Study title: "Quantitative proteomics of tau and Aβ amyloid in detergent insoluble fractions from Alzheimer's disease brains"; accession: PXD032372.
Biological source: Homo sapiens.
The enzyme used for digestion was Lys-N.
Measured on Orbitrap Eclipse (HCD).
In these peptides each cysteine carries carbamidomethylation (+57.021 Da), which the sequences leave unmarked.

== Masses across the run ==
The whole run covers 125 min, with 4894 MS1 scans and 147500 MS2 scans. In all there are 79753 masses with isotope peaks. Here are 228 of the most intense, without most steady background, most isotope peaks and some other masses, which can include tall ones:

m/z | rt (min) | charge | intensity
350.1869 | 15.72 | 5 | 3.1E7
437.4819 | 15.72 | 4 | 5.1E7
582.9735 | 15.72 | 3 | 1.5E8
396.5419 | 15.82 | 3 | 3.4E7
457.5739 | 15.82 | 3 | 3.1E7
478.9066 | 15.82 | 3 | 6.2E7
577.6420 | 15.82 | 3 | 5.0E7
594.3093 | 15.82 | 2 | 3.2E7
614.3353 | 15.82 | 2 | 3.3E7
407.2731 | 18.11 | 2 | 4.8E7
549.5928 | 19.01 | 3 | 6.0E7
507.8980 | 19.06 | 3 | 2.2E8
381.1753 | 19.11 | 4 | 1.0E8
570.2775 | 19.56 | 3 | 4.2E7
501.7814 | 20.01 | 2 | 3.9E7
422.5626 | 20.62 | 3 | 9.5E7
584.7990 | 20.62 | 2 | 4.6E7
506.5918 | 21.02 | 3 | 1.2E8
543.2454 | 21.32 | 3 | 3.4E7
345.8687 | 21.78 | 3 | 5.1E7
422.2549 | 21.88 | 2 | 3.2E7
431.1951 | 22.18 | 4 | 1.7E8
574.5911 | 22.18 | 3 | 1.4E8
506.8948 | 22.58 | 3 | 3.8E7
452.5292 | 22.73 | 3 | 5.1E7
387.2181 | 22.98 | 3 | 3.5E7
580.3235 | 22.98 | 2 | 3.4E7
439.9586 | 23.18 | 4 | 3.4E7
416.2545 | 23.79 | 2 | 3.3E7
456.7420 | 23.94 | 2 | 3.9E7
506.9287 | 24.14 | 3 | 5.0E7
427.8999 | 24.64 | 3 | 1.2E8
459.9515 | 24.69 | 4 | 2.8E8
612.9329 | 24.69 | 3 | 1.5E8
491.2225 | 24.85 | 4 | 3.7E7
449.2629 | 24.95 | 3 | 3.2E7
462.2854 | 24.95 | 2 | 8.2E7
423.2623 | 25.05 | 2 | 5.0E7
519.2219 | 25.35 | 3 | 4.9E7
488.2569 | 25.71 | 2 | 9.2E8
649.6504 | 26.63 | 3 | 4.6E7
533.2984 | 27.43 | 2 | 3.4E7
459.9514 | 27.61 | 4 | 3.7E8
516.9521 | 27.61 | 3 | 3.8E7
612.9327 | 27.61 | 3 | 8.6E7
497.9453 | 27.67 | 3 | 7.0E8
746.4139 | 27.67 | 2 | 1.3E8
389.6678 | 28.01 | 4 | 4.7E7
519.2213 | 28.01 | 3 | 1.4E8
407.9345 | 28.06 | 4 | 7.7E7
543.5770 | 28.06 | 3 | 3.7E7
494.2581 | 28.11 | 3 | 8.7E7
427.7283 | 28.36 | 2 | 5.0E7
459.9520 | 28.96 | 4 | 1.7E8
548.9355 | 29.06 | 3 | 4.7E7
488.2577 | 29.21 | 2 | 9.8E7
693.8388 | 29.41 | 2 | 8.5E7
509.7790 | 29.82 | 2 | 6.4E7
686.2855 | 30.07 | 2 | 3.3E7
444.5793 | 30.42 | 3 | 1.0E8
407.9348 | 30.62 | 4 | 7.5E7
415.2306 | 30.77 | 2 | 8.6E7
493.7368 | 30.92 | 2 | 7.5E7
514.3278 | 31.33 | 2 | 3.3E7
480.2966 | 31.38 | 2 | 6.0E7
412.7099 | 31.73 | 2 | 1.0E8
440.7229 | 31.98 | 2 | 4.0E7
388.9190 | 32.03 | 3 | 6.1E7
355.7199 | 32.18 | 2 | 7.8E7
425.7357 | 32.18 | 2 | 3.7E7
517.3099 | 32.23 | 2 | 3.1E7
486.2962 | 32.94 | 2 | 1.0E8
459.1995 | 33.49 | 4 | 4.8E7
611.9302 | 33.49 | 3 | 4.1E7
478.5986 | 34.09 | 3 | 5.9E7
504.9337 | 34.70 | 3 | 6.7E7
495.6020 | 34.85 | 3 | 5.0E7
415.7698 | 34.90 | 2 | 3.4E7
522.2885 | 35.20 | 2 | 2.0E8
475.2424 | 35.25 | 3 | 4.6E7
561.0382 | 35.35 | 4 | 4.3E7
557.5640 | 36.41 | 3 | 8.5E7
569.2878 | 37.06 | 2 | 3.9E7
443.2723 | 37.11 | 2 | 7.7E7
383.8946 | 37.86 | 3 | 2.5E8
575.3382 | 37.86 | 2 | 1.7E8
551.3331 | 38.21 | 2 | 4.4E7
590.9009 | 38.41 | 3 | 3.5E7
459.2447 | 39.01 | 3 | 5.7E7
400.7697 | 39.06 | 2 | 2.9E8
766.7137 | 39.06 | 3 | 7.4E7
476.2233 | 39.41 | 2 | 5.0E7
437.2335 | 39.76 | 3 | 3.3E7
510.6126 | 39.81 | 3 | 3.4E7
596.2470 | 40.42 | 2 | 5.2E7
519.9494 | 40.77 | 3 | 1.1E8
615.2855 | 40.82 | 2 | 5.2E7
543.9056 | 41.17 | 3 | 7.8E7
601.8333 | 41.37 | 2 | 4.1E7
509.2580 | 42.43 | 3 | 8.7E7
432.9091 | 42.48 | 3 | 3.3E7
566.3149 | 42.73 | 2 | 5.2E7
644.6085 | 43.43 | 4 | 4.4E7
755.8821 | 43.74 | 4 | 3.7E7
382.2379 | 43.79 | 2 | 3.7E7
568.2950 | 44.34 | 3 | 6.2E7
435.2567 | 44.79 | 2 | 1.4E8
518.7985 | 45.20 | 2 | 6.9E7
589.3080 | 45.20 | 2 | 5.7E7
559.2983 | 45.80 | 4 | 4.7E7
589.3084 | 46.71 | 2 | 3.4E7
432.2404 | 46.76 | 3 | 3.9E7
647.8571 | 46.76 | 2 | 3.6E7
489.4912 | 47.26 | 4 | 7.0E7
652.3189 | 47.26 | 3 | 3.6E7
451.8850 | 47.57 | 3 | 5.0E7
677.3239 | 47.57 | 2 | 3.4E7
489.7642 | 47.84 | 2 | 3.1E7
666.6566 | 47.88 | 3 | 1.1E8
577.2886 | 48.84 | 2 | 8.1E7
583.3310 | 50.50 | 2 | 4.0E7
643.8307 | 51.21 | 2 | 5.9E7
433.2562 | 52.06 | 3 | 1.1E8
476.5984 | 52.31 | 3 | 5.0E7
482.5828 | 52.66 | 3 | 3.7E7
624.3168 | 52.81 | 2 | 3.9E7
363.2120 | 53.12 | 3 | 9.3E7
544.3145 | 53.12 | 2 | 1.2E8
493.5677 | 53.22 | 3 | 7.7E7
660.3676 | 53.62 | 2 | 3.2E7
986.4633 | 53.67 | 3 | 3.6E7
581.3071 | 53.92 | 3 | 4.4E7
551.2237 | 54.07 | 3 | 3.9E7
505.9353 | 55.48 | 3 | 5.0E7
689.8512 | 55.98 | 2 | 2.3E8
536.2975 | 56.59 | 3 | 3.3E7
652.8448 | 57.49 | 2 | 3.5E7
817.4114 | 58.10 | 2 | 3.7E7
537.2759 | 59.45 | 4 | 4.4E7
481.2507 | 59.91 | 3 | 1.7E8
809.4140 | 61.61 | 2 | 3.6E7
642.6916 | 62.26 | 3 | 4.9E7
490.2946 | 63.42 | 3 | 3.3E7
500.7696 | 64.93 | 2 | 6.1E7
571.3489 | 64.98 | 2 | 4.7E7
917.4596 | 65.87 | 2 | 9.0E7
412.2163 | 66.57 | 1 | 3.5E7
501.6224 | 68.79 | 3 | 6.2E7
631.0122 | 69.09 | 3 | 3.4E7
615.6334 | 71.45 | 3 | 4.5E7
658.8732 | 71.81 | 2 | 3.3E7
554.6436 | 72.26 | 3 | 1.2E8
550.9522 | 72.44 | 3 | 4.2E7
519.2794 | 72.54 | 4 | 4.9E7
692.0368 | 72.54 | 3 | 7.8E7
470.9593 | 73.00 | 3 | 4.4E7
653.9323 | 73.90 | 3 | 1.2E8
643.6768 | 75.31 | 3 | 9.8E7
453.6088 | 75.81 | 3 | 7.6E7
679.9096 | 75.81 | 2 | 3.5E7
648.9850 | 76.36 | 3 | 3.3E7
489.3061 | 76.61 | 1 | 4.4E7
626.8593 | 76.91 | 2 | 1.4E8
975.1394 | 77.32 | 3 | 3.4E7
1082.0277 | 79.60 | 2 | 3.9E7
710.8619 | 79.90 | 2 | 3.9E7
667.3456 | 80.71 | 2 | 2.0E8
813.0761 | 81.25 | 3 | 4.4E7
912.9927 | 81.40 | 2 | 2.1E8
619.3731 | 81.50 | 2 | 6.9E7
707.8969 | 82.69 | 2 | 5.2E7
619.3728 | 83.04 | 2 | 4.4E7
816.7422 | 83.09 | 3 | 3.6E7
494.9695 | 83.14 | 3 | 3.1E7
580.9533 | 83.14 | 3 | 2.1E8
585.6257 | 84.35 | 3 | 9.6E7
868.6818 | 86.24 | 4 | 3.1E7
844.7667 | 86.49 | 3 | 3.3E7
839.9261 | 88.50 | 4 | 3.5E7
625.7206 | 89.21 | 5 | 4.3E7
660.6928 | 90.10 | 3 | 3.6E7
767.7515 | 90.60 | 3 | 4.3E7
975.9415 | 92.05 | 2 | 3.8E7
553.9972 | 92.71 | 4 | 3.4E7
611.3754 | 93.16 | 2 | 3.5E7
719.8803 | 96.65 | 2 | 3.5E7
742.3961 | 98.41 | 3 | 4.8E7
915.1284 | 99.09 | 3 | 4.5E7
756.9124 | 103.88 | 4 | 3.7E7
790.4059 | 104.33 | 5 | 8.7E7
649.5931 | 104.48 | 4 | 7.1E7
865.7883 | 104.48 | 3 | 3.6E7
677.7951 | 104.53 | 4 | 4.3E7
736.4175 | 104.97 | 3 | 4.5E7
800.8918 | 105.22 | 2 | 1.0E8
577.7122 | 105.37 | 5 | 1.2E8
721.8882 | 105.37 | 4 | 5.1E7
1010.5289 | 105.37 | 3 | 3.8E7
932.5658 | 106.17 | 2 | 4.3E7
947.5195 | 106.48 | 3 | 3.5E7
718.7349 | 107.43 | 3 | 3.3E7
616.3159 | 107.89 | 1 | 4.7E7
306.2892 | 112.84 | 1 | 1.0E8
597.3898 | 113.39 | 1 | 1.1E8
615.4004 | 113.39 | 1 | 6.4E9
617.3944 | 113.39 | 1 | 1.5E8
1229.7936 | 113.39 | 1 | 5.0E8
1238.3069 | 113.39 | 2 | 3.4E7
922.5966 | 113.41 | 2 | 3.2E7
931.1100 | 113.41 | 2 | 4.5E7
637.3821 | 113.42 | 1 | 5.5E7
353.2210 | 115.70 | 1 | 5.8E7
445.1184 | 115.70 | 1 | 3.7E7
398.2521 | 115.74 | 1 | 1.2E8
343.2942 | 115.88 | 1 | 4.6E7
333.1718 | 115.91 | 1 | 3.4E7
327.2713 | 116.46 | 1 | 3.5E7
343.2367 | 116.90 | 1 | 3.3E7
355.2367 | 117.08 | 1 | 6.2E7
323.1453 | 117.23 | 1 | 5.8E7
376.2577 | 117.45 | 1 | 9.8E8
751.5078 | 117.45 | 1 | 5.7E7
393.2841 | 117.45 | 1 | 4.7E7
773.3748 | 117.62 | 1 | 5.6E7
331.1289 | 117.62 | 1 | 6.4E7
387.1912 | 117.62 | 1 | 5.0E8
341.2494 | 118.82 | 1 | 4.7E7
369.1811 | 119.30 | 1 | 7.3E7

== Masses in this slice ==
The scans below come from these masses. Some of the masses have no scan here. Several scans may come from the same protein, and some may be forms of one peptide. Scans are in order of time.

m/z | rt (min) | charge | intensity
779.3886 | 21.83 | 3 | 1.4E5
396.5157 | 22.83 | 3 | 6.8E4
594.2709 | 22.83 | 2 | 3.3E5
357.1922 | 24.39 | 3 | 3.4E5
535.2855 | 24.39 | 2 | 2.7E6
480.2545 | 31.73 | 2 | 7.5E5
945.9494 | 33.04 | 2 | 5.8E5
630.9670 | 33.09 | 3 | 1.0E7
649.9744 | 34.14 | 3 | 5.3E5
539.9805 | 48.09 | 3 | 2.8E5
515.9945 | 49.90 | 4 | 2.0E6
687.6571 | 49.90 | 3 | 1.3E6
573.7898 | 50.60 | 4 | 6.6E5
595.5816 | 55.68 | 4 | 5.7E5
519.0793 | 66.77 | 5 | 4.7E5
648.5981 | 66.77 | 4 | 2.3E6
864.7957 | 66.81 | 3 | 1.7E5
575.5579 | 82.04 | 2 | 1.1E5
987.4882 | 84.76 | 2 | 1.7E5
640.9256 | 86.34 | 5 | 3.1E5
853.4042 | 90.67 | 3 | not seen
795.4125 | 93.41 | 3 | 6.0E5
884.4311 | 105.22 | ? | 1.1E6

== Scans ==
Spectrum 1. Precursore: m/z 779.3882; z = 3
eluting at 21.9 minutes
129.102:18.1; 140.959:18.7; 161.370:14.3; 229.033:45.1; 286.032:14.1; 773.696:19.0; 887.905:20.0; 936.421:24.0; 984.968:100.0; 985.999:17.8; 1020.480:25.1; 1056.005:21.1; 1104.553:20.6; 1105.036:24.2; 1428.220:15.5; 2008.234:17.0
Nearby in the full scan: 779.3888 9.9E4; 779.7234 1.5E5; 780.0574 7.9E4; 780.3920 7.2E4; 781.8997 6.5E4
Fragment ions: 887.905 (y17++) | 984.968 (y19++) | 1020.480 (y20++) | 1056.005 (y21++) | 1104.553 (y22++)
Best hit: KPAAPPPSPAAREEQSRSSASSQ
Certainty: 0.60
Close rivals: none
From: Centrosomal protein of 170 kDa protein B (CEP170B, Q9Y4F5), if the peptide is right

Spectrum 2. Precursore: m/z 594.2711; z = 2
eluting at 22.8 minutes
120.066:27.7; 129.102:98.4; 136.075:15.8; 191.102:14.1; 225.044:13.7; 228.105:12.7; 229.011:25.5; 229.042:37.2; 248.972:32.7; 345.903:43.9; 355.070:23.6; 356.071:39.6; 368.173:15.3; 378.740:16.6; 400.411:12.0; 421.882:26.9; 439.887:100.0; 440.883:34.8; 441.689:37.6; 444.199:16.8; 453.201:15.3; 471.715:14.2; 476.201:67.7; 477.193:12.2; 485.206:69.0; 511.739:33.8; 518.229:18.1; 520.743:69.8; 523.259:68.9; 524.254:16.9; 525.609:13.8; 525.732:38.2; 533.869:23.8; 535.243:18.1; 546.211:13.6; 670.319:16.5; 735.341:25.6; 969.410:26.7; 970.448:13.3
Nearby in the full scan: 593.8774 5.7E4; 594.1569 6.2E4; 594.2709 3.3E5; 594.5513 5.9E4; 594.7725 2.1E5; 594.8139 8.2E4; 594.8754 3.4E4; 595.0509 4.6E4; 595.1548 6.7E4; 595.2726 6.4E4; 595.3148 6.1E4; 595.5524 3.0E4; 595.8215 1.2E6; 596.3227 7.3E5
Fragment ions: 120.066 (y1) | 453.201 (y4) | 523.259 (b4) | 735.341 (b6) | 368.173 (b6++) | 441.689 (b7++) | 969.410 (b8) | 485.206 (b8++) | 476.201 (b8-H2O++) | 525.732 (b9-H2O++)
Best hit: KEQHPDM[+15.9949]SVT
Certainty: 0.99
Close rivals: none
From: Band 4.1-like protein 3 (EPB41L3, Q9Y2J2) (or a close relative)

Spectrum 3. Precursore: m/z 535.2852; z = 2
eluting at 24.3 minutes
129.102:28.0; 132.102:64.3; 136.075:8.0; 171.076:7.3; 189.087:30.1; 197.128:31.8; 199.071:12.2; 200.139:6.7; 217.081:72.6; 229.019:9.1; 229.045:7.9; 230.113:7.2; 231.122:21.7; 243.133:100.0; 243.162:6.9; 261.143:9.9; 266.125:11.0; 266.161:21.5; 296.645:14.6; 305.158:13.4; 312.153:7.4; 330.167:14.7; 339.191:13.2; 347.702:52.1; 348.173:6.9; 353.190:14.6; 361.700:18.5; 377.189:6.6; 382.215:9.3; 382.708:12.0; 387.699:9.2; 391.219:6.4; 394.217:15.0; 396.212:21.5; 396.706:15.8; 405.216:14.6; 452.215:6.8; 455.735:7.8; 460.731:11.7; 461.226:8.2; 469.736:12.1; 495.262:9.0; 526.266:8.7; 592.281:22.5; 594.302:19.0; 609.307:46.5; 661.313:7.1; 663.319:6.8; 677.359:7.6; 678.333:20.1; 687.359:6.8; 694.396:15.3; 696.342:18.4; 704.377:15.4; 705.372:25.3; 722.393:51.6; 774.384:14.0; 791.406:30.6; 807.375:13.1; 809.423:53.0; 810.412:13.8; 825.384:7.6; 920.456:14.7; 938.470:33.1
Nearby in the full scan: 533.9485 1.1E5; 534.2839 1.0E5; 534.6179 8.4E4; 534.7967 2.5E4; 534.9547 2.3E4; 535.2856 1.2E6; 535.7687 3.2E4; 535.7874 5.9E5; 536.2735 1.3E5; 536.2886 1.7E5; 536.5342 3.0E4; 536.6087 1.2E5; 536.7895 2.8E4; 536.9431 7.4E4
Fragment ions: 132.102 (y1) | 261.143 (y2) | 348.173 (y3) | 266.161 (b2) | 394.217 (b3) | 495.262 (b4) | 609.307 (b5) | 305.158 (b5++) | 722.393 (b6) | 361.700 (b6++) | 809.423 (b7) | 405.216 (b7++) | 938.470 (b8) | 469.736 (b8++) | 243.133 (y2-H2O) | 330.167 (y3-H2O) | 377.189 (b3-NH3) | 592.281 (b5-NH3) | 296.645 (b5-NH3++) | 704.377 (b6-H2O) | 705.372 (b6-NH3) | 353.190 (b6-NH3++) | 791.406 (b7-H2O) | 396.212 (b7-H2O++) | 396.706 (b7-NH3++) | 920.456 (b8-H2O) | 460.731 (b8-H2O++) | 461.226 (b8-NH3++) | 694.396 (a6) | 189.087 (internal SE-CO) | 199.071 (internal SE-H2O) | 217.081 (internal SE) | 230.113 (internal QT) | 266.125 (internal HQ)
Best hit: KHQTNISEL
Certainty: 0.99
Close rivals: none
From: Band 4.1-like protein 3 (EPB41L3, Q9Y2J2)

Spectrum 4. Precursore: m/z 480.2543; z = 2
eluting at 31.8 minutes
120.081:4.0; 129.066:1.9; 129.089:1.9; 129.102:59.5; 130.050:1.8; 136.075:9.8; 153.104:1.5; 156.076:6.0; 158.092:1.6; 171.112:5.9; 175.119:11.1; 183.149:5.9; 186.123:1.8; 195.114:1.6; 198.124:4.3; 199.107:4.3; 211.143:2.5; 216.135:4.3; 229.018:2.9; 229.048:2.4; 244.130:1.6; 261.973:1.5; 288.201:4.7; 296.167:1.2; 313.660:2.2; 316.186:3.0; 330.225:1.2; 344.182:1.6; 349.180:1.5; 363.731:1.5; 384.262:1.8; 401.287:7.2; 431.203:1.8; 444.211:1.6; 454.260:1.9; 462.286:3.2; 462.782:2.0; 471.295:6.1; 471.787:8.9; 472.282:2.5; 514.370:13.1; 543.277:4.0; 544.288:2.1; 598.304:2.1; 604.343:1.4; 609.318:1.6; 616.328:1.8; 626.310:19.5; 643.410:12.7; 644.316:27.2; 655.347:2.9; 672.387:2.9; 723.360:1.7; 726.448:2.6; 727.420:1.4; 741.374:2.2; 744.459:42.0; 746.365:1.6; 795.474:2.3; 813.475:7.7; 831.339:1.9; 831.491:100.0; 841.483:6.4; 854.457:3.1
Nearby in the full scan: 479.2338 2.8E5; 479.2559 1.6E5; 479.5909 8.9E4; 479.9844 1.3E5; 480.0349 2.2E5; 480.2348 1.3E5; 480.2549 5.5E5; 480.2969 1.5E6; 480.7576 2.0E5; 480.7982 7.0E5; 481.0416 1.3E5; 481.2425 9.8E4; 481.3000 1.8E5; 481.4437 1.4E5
Fragment ions: 316.186 (y3) | 186.123 (b2) | 444.211 (b4) | 543.277 (b5) | 644.316 (b6) | 741.374 (b7) | 854.457 (b8) | 626.310 (b6-H2O) | 313.660 (b6-H2O++) | 723.360 (b7-H2O) | 616.328 (a6)
Best hit: KGEEVTPIS
Certainty: 0.90
Close rivals: none
From: Band 4.1-like protein 3 (EPB41L3, Q9Y2J2)

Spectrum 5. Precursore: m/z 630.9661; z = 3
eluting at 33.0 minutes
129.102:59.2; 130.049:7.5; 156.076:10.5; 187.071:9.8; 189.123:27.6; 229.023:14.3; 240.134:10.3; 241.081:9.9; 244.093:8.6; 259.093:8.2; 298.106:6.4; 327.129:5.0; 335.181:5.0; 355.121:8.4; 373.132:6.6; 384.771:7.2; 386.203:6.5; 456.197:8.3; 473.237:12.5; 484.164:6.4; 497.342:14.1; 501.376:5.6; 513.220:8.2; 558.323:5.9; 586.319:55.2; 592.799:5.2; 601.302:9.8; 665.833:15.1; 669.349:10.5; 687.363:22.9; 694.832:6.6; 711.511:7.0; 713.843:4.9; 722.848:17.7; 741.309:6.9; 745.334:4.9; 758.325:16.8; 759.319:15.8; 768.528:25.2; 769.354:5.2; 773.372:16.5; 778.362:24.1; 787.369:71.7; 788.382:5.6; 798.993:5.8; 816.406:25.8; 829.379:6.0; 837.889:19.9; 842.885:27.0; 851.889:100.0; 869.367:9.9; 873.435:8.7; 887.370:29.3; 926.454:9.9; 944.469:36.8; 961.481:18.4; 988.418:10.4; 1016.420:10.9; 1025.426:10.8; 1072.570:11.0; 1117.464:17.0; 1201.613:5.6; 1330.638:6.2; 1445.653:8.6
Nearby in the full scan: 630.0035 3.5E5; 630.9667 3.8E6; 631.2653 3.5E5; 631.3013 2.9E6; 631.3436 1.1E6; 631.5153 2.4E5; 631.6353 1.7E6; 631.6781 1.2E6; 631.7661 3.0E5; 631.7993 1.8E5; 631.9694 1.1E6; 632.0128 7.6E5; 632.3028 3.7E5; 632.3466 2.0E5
Fragment ions: 189.123 (y2) | 473.237 (b5) | 586.319 (b6) | 687.363 (b7) | 816.406 (b8) | 873.435 (b9) | 944.469 (b10) | 1072.570 (b11) | 1201.613 (b12) | 601.302 (b12++) | 1330.638 (b13) | 665.833 (b13++) | 722.848 (b15++) | 787.369 (b16++) | 851.889 (b17++) | 240.134 (b2-H2O) | 669.349 (b7-H2O) | 335.181 (b7-H2O++) | 926.454 (b10-H2O) | 592.799 (b12-NH3++) | 713.843 (b15-H2O++) | 778.362 (b16-H2O++) | 842.885 (b17-H2O++) | 558.323 (a6) | 187.071 (internal EG) | 241.081 (internal EE-H2O) | 244.093 (internal EGG) | 259.093 (internal EE) | 373.132 (internal EEGG) | 386.203 (internal EGAK)
Best hit: KEGSALTEGAKEEGGEEVA
Certainty: 0.99
Close rivals: none
From: Band 4.1-like protein 3 (EPB41L3, Q9Y2J2)
Looks chimeric with: KHNEETGDNVGPLIIKK, charge 3, m/z 631.34; its peaks: 501.376 (y4) | 711.511 (y6) | 768.528 (y7) | 1025.426 (b9)

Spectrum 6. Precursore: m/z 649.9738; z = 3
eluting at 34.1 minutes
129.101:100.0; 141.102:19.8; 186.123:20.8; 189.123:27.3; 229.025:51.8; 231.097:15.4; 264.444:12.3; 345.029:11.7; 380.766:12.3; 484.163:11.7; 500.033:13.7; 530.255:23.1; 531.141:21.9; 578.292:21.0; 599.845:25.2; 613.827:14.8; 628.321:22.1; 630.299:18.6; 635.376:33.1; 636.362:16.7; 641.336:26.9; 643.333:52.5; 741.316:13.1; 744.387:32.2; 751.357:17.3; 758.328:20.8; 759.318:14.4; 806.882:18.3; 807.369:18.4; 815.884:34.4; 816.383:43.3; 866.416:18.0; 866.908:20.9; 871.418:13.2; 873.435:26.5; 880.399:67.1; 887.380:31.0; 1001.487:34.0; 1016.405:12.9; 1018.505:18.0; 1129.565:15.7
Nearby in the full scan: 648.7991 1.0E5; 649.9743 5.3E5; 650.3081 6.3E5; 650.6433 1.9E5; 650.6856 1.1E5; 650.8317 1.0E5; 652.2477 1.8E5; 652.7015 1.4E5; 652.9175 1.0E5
Relative to scan 5, this peptide measures about 57.02 Da heavier. The peaks in common include that scan's y2. Shifted by that mass: that scan's b5 to 530.255 (b6 here), b6 to 643.333 (b7 here), b7 to 744.387 (b8 here), b8 to 873.435 (b9 here), b10 to 1001.487 (b11 here).
Fragment ions: 189.123 (y2) | 186.123 (b2) | 530.255 (b6) | 643.333 (b7) | 744.387 (b8) | 873.435 (b9) | 1001.487 (b11) | 751.357 (b16++) | 815.884 (b17++) | 880.399 (b18++) | 807.369 (b17-NH3++) | 816.383 (b17++ isotope)
Best hit: GKEGSALTEGAKEEGGEEVA
Certainty: 0.85
Close rivals: none

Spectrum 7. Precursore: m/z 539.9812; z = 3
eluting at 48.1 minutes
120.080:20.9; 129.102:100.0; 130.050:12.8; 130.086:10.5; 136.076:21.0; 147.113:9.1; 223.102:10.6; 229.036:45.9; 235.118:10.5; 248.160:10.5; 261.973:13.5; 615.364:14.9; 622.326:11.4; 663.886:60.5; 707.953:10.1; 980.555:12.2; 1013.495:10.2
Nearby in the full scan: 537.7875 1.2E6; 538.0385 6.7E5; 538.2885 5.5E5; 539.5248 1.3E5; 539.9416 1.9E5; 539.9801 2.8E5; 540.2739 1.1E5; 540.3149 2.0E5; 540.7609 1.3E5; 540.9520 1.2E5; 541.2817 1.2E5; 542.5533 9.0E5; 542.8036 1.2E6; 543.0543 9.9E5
Fragment ions: 147.113 (y1) | 248.160 (y2) | 615.364 (y11++) | 663.886 (y12++) | 129.102 (y1-H2O) | 130.086 (y1-NH3) | 136.076 (imm Y)
Best hit: KYPGIQTRVLDVTK
Certainty: 0.90
Close rivals: none
From: Dehydrogenase/reductase SDR family member 6 (BDH2, Q9BUT1)

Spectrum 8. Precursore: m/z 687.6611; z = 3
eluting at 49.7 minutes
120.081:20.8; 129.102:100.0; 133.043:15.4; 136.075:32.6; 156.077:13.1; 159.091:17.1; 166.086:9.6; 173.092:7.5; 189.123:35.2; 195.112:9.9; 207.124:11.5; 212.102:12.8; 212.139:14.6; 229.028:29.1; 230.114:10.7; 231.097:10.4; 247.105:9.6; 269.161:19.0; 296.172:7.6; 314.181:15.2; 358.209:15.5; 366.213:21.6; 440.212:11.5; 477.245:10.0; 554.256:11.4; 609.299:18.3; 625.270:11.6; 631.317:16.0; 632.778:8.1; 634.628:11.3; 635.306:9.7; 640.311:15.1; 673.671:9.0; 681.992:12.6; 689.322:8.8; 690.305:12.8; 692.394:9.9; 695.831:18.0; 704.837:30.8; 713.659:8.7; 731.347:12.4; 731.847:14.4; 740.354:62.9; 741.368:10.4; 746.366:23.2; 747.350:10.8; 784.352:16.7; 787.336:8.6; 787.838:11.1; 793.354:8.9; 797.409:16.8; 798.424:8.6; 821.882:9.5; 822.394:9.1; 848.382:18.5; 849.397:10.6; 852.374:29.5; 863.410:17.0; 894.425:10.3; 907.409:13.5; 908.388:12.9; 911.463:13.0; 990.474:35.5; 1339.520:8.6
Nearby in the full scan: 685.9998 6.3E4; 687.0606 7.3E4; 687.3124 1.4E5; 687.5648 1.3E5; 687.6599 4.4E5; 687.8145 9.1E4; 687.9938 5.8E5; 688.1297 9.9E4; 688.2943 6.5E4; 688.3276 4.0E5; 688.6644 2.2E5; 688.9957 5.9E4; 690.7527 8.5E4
Fragment ions: 269.161 (y2) | 366.213 (y3) | 609.299 (y5) | 746.366 (y6) | 990.474 (y8) | 632.778 (y10++) | 690.305 (y11++) | 852.374 (y14++) | 358.209 (b3) | 797.409 (b7) | 911.463 (b8) | 784.352 (b13++) | 848.382 (b14++) | 477.245 (y4-NH3) | 907.409 (y15-H2O++) | 212.139 (b2-H2O) | 894.425 (b8-NH3) | 681.992 (precursor-NH3+++) | 440.212 (internal PNLD) | 554.256 (internal PNLDN) | 625.270 (internal PFHDQ) | 120.081 (imm F) | 133.043 (imm C(cam))
Best hit: KTQPNLDNCPFHDQPHL
Certainty: 0.90
Close rivals: none
From: Cystatin-C (CST3, P01034)

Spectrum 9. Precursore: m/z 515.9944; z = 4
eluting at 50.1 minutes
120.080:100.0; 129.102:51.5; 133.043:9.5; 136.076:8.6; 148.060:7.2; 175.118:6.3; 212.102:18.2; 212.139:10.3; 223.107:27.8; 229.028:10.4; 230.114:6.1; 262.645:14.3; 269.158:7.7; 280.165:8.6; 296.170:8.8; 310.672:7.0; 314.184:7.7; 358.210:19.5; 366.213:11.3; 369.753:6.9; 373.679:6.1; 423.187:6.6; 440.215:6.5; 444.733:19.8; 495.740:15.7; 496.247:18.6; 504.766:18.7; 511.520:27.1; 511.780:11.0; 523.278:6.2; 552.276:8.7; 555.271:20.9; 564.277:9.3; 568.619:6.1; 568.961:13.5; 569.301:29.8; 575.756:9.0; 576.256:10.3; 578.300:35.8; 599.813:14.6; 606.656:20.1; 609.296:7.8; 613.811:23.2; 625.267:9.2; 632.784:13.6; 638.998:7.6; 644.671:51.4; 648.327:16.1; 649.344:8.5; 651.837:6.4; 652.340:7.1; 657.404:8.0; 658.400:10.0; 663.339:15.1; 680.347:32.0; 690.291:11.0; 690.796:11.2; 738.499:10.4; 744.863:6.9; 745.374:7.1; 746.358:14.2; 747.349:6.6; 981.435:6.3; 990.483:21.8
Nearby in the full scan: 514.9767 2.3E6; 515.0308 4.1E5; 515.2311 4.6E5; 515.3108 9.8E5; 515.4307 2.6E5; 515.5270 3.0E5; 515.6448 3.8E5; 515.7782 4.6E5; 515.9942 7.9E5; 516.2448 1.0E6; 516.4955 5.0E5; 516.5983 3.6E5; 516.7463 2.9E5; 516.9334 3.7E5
The same neutral mass as scan 8, at another charge and at about the same time. Shared peaks include scan 8's b3, y2, y3, y5, y6, y8, y10++ and y11++.
Fragment ions: 269.158 (y2) | 366.213 (y3) | 609.296 (y5) | 746.358 (y6) | 373.679 (y6++) | 990.483 (y8) | 495.740 (y8++) | 575.756 (y9++) | 632.784 (y10++) | 690.291 (y11++) | 358.210 (b3) | 569.301 (b5) | 212.139 (b2-H2O) | 552.276 (b5-NH3) | 576.256 (b10-NH3++) | 440.215 (internal PNLD) | 625.267 (internal PFHDQ) | 120.080 (imm F) | 133.043 (imm C(cam)) | 690.796 (y11++ isotope)
Best hit: KTQPNLDNCPFHDQPHL
Certainty: 0.99
Close rivals: none
From: Cystatin-C (CST3, P01034)

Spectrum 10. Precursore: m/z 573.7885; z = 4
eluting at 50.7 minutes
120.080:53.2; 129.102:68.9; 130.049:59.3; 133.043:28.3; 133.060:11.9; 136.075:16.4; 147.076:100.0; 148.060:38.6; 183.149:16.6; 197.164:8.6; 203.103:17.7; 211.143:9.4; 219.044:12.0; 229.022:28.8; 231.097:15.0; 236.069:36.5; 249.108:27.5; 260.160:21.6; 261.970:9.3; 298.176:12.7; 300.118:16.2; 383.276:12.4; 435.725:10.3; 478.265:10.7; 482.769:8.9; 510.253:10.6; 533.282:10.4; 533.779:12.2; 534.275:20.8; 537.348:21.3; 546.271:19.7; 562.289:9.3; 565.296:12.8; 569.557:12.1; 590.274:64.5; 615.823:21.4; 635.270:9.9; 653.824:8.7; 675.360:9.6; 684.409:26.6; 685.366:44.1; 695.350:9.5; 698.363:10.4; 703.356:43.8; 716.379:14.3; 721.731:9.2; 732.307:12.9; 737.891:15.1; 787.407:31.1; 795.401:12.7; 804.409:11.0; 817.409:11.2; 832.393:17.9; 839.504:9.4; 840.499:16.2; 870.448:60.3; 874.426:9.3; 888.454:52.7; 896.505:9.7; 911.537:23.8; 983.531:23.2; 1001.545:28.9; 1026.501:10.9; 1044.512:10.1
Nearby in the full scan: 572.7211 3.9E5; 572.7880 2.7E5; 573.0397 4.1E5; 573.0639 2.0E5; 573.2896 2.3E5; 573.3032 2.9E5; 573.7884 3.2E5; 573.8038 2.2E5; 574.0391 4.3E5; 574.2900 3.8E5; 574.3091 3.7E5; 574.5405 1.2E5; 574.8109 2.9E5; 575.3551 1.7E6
Fragment ions: 148.060 (y1) | 249.108 (y2) | 546.271 (y5) | 615.823 (y11++) | 795.401 (y14++) | 590.274 (b6) | 703.356 (b7) | 832.393 (b8) | 130.049 (y1-H2O) | 231.097 (y2-H2O) | 675.360 (a7) | 804.409 (a8) | 298.176 (internal PTV)
Best hit: KTESSGIETEPTVHHLPLSTE
Certainty: 0.90
Close rivals: none
From: Band 4.1-like protein 3 (EPB41L3, Q9Y2J2)

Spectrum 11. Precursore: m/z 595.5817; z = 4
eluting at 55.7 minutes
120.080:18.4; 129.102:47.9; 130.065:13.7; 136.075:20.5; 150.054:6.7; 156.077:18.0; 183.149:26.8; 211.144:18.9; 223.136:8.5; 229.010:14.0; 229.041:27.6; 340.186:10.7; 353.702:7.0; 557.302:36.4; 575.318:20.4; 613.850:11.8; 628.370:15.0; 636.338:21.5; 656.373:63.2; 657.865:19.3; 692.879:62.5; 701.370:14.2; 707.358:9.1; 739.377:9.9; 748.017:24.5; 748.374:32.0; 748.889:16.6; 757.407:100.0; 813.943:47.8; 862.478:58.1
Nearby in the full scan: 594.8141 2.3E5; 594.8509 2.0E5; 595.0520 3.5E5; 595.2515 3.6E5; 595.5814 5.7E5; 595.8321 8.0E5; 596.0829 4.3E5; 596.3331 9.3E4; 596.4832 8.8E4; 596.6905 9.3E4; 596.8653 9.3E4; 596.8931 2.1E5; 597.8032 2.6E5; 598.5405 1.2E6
Fragment ions: 613.850 (y10++) | 692.879 (y12++) | 757.407 (y13++) | 813.943 (y14++) | 862.478 (y15++) | 575.318 (y15+++) | 557.302 (b7) | 656.373 (b8) | 748.889 (y13-NH3++) | 183.149 (internal PL-CO) | 211.144 (internal PL) | 340.186 (internal PLE)
Best hit: KAASAAGVPLEASGEQVRLQRQI
Certainty: 0.90
Close rivals: none
From: Centrosomal protein of 170 kDa protein B (CEP170B, Q9Y4F5)

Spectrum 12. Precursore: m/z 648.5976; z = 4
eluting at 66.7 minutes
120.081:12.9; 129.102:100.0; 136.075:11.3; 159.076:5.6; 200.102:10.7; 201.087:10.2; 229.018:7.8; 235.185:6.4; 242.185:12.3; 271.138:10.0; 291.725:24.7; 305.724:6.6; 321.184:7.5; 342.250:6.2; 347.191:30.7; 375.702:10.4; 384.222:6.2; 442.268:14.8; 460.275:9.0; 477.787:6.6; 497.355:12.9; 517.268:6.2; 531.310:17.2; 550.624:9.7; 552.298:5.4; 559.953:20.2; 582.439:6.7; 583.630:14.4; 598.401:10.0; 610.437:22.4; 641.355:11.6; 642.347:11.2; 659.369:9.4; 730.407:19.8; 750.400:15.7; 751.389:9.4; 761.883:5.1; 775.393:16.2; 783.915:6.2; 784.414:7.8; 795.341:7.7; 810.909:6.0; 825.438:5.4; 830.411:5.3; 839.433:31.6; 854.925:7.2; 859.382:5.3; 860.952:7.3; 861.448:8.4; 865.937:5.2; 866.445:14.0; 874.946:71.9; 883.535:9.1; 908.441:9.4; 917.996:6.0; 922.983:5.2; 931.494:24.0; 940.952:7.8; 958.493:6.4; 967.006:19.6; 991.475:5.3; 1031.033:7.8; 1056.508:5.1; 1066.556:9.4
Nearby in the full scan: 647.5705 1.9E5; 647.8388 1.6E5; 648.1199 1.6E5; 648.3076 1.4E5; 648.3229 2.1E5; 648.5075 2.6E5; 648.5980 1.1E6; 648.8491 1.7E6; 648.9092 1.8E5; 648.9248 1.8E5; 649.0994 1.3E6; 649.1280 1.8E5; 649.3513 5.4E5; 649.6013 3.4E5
Fragment ions: 347.191 (y3) | 460.275 (y4) | 531.310 (y5) | 659.369 (y6) | 730.407 (y7) | 761.883 (y14++) | 854.925 (y16++) | 940.952 (y18++) | 991.475 (y19++) | 497.355 (b4) | 610.437 (b5) | 305.724 (b5++) | 883.535 (b8) | 442.268 (b8++) | 477.787 (b9++) | 775.393 (b14++) | 517.268 (b14+++) | 839.433 (b15++) | 559.953 (b15+++) | 874.946 (b16++) | 583.630 (b16+++) | 931.494 (b17++) | 967.006 (b18++) | 1031.033 (b19++) | 1066.556 (b20++) | 201.087 (y2-H2O) | 641.355 (y6-H2O) | 642.347 (y6-NH3) | 321.184 (y6-H2O++) | 830.411 (b15-H2O++) | 865.937 (b16-H2O++) | 866.445 (b16-NH3++) | 922.983 (b17-NH3++) | 958.493 (b18-NH3++) | 582.439 (a5) | 159.076 (internal TG) | 200.102 (internal QA) | 242.185 (internal IK) | 271.138 (internal AQA) | 384.222 (internal QALA)
Best hit: KRIVITGDADIDHDQALAQAIKEA
Certainty: 0.99
Close rivals: none
From: Band 4.1-like protein 3 (EPB41L3, Q9Y2J2)

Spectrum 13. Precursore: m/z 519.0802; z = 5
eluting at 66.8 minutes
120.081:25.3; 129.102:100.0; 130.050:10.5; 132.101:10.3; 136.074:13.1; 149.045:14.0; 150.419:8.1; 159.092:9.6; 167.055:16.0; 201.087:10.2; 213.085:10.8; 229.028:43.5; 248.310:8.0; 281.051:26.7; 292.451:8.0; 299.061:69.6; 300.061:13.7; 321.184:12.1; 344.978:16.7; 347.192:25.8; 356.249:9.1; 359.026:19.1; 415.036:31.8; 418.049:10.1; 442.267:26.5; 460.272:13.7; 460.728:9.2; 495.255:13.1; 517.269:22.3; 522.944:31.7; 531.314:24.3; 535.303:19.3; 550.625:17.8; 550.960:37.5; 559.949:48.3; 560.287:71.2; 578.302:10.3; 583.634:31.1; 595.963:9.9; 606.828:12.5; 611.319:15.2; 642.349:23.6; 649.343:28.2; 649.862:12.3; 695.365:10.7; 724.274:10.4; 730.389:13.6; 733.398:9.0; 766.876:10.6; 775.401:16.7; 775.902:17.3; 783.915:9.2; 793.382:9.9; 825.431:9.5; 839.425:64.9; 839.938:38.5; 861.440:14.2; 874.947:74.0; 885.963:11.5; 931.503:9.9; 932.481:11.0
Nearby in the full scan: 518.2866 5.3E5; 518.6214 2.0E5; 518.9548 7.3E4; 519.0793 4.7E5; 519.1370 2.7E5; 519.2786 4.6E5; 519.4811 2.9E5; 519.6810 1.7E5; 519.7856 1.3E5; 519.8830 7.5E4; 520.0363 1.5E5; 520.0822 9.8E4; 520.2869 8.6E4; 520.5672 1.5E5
Same neutral mass as scan 12, at another charge and at about the same time. Shared peaks include scan 12's b15++, b15+++, b16++, b16+++, b17++, y3, y4 and y5.
Fragment ions: 347.192 (y3) | 460.272 (y4) | 531.314 (y5) | 356.249 (b6++) | 442.267 (b8++) | 535.303 (b10++) | 775.401 (b14++) | 517.269 (b14+++) | 839.425 (b15++) | 559.949 (b15+++) | 874.947 (b16++) | 583.634 (b16+++) | 931.503 (b17++) | 201.087 (y2-H2O) | 642.349 (y6-NH3) | 321.184 (y6-H2O++) | 766.876 (b14-NH3++) | 560.287 (b15+++ isotope) | 775.902 (b14++ isotope)
Best hit: KRIVITGDADIDHDQALAQAIKEA
Certainty: 0.90
Close rivals: none
From: Band 4.1-like protein 3 (EPB41L3, Q9Y2J2)

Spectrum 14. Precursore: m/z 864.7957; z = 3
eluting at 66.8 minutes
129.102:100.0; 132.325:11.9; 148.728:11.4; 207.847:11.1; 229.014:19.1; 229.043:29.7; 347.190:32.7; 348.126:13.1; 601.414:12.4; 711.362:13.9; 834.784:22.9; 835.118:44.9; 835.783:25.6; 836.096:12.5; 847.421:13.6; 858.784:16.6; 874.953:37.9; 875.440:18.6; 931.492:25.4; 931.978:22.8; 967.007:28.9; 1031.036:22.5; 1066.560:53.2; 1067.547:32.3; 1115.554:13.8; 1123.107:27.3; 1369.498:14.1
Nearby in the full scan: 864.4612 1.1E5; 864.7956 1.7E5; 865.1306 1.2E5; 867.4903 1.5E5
Fragment ions: 347.190 (y3) | 874.953 (b16++) | 931.492 (b17++) | 967.007 (b18++) | 1031.036 (b19++) | 1066.560 (b20++) | 1123.107 (b21++) | 858.784 (precursor-NH3+++)
Best hit: KRIVITGDADIDHDQALAQAIKEA selected as M+1
Certainty: 0.90
Close rivals: none
From: Band 4.1-like protein 3 (EPB41L3, Q9Y2J2)

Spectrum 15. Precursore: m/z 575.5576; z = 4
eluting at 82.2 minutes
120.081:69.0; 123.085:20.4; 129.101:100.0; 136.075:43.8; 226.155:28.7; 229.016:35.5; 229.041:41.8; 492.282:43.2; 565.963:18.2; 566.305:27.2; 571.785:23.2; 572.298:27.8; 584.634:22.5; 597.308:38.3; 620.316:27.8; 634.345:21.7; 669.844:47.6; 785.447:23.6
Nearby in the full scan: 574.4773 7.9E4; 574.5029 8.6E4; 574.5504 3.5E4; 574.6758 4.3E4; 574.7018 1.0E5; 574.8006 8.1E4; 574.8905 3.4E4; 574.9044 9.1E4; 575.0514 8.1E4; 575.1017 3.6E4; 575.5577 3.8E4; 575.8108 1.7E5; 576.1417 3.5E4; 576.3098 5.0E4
Fragment ions: 492.282 (y4) | 571.785 (b9++) | 620.316 (b10++) | 669.844 (b11++) | 120.081 (imm F) | 136.075 (imm Y)
Best hit: KRFGPYYTEPVIAGLDPKTF
Certainty: 0.60
Close rivals: none
From: Proteasome subunit beta type-3 (PSMB3, P49720), if the peptide is right

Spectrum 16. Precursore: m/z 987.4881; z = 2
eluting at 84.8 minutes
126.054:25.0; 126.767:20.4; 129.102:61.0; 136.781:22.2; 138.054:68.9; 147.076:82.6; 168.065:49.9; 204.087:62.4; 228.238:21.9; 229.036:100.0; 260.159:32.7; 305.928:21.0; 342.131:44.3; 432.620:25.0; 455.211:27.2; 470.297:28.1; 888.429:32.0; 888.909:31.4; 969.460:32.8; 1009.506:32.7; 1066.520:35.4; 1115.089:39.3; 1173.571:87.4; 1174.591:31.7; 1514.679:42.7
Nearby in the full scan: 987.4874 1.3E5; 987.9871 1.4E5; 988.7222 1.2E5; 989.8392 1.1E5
Fragment ions: 147.076 (y1) | 260.159 (y2) | 470.297 (b4) | 1173.571 (b10) | 1514.679 (b13) | 969.460 (y9-H2O) | 342.131 (internal EPD) | 455.211 (internal DLPE)
Best hit: KIDLPEYQGEPDEISIQ
Certainty: 0.90
Close rivals: none
From: Inosine triphosphate pyrophosphatase (ITPA, Q9BY32)

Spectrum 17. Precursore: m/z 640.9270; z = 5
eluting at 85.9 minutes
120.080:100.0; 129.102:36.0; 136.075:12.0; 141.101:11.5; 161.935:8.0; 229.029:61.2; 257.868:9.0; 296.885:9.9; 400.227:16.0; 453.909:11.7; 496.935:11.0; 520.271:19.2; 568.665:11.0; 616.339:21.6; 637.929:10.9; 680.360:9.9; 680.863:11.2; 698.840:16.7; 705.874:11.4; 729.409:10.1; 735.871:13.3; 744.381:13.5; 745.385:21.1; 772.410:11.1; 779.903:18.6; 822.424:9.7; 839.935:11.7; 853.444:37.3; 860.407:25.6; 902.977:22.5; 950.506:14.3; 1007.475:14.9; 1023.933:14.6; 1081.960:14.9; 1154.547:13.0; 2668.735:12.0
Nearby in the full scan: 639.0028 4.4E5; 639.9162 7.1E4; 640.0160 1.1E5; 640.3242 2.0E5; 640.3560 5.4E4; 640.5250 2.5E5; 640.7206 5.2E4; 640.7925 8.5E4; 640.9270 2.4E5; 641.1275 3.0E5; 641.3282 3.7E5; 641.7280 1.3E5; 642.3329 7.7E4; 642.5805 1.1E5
Fragment ions: 616.339 (y5) | 745.385 (y6) | 860.407 (y7) | 1007.475 (y8) | 1154.547 (y9) | 698.840 (y11++) | 400.227 (b3) | 680.360 (b11++) | 453.909 (b11+++) | 744.381 (b12++) | 779.903 (b13++) | 520.271 (b13+++) | 853.444 (b14++) | 902.977 (b15++) | 129.102 (y1-H2O) | 735.871 (b12-NH3++) | 950.506 (b16-H2O++) | 120.080 (imm F) | 680.863 (b11++ isotope)
Best hit: KRDPQELLHNQQAFVIEFFDEDTPRK
Certainty: 0.90
Close rivals: none
From: Centrosomal protein of 170 kDa protein B (CEP170B, Q9Y4F5)

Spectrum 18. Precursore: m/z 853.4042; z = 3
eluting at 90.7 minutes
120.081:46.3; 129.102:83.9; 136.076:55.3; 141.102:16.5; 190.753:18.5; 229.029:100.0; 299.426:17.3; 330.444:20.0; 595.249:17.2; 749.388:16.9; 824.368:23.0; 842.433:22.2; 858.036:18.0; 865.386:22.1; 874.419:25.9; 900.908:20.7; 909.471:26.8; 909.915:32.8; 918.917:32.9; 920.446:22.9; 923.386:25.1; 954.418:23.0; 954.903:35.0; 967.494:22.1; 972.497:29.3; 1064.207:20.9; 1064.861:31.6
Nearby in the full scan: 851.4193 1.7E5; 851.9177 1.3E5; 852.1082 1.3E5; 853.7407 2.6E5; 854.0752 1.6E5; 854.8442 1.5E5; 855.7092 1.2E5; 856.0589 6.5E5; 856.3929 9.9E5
Fragment ions: -
Best hit: no peptide assigned

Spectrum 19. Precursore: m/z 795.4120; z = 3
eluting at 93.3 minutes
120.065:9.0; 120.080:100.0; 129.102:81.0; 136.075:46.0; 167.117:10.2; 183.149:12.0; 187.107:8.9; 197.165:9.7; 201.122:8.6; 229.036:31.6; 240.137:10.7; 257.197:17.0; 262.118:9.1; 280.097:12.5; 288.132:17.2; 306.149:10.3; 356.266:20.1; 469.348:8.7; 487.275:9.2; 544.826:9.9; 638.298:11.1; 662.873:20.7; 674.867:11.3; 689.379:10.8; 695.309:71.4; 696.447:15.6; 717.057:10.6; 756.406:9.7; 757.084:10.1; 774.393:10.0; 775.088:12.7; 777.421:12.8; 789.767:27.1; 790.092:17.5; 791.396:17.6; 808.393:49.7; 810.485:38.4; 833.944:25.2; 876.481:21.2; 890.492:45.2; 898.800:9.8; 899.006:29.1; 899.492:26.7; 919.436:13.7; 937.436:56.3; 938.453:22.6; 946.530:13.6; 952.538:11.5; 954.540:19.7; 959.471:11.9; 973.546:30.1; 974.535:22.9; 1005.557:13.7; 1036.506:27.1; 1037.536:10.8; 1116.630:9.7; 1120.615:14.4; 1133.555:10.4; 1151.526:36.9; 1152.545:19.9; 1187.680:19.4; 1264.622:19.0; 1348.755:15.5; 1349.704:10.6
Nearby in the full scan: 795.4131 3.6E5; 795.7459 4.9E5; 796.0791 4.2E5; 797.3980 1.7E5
Fragment ions: 120.065 (y1) | 280.097 (y2) | 638.298 (y5) | 695.309 (y6) | 808.393 (y7) | 937.436 (y8) | 1036.506 (y9) | 1151.526 (y10) | 1264.622 (y11) | 696.447 (b7) | 810.485 (b8) | 973.546 (b9) | 487.275 (b9++) | 1120.615 (b10) | 674.867 (b12++) | 919.436 (y8-H2O) | 240.137 (b2-NH3) | 120.080 (b2-H2O++) | 136.075 (imm Y)
Best hit: KQIVAGVNYFLDVELGRTTCT
Certainty: 0.99
Close rivals: none
From: Cystatin-C (CST3, P01034)

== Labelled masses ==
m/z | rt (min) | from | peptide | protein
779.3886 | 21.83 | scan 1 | KPAAPPPSPAAREEQSRSSASSQ (uncertain) | CEP170B, if the peptide is right
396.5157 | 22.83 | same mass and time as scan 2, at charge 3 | KEQHPDM[+15.9949]SVT | EPB41L3 (or a close relative)
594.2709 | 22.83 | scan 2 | KEQHPDM[+15.9949]SVT | EPB41L3 (or a close relative)
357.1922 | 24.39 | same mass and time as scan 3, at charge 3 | KHQTNISEL | EPB41L3
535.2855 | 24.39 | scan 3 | KHQTNISEL | EPB41L3
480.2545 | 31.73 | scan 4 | KGEEVTPIS | EPB41L3
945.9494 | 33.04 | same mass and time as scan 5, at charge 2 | KEGSALTEGAKEEGGEEVA | EPB41L3
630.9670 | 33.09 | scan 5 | KEGSALTEGAKEEGGEEVA | EPB41L3
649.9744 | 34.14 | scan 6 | GKEGSALTEGAKEEGGEEVA | -
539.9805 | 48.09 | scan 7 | KYPGIQTRVLDVTK | BDH2
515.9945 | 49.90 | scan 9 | KTQPNLDNCPFHDQPHL | CST3
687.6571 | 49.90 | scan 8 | KTQPNLDNCPFHDQPHL | CST3
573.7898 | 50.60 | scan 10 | KTESSGIETEPTVHHLPLSTE | EPB41L3
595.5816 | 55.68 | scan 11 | KAASAAGVPLEASGEQVRLQRQI | CEP170B
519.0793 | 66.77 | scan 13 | KRIVITGDADIDHDQALAQAIKEA | EPB41L3
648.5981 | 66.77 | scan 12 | KRIVITGDADIDHDQALAQAIKEA | EPB41L3
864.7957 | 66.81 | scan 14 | KRIVITGDADIDHDQALAQAIKEA selected as M+1 | EPB41L3
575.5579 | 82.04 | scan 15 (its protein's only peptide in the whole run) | KRFGPYYTEPVIAGLDPKTF (uncertain) | PSMB3, if the peptide is right (rests on one peptide)
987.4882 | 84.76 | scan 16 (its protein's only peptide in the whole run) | KIDLPEYQGEPDEISIQ | ITPA (rests on one peptide)
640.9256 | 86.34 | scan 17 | KRDPQELLHNQQAFVIEFFDEDTPRK | CEP170B
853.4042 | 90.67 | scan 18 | not assigned | -
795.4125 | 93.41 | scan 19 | KQIVAGVNYFLDVELGRTTCT | CST3
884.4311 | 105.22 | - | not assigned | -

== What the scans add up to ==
- Scans 2, 3, 4, 5, 10, 12, 13 and 14: 6 peptides of Band 4.1-like protein 3 (EPB41L3, Q9Y2J2). These scans cover residues 487-495, 730-738, 829-849, 892-910 and 1037-1070 of its 1087 residues. 1 of the peptides could also come from a close relative.
- Scans 8, 9 and 19: 2 peptides of Cystatin-C (CST3, P01034). These scans cover residues 80-117 of its 146 residues.
- Scans 11 and 17: 2 peptides of Centrosomal protein of 170 kDa protein B (CEP170B, Q9Y4F5). These scans cover residues 368-416 of its 1589 residues. Scan 1 may belong here too.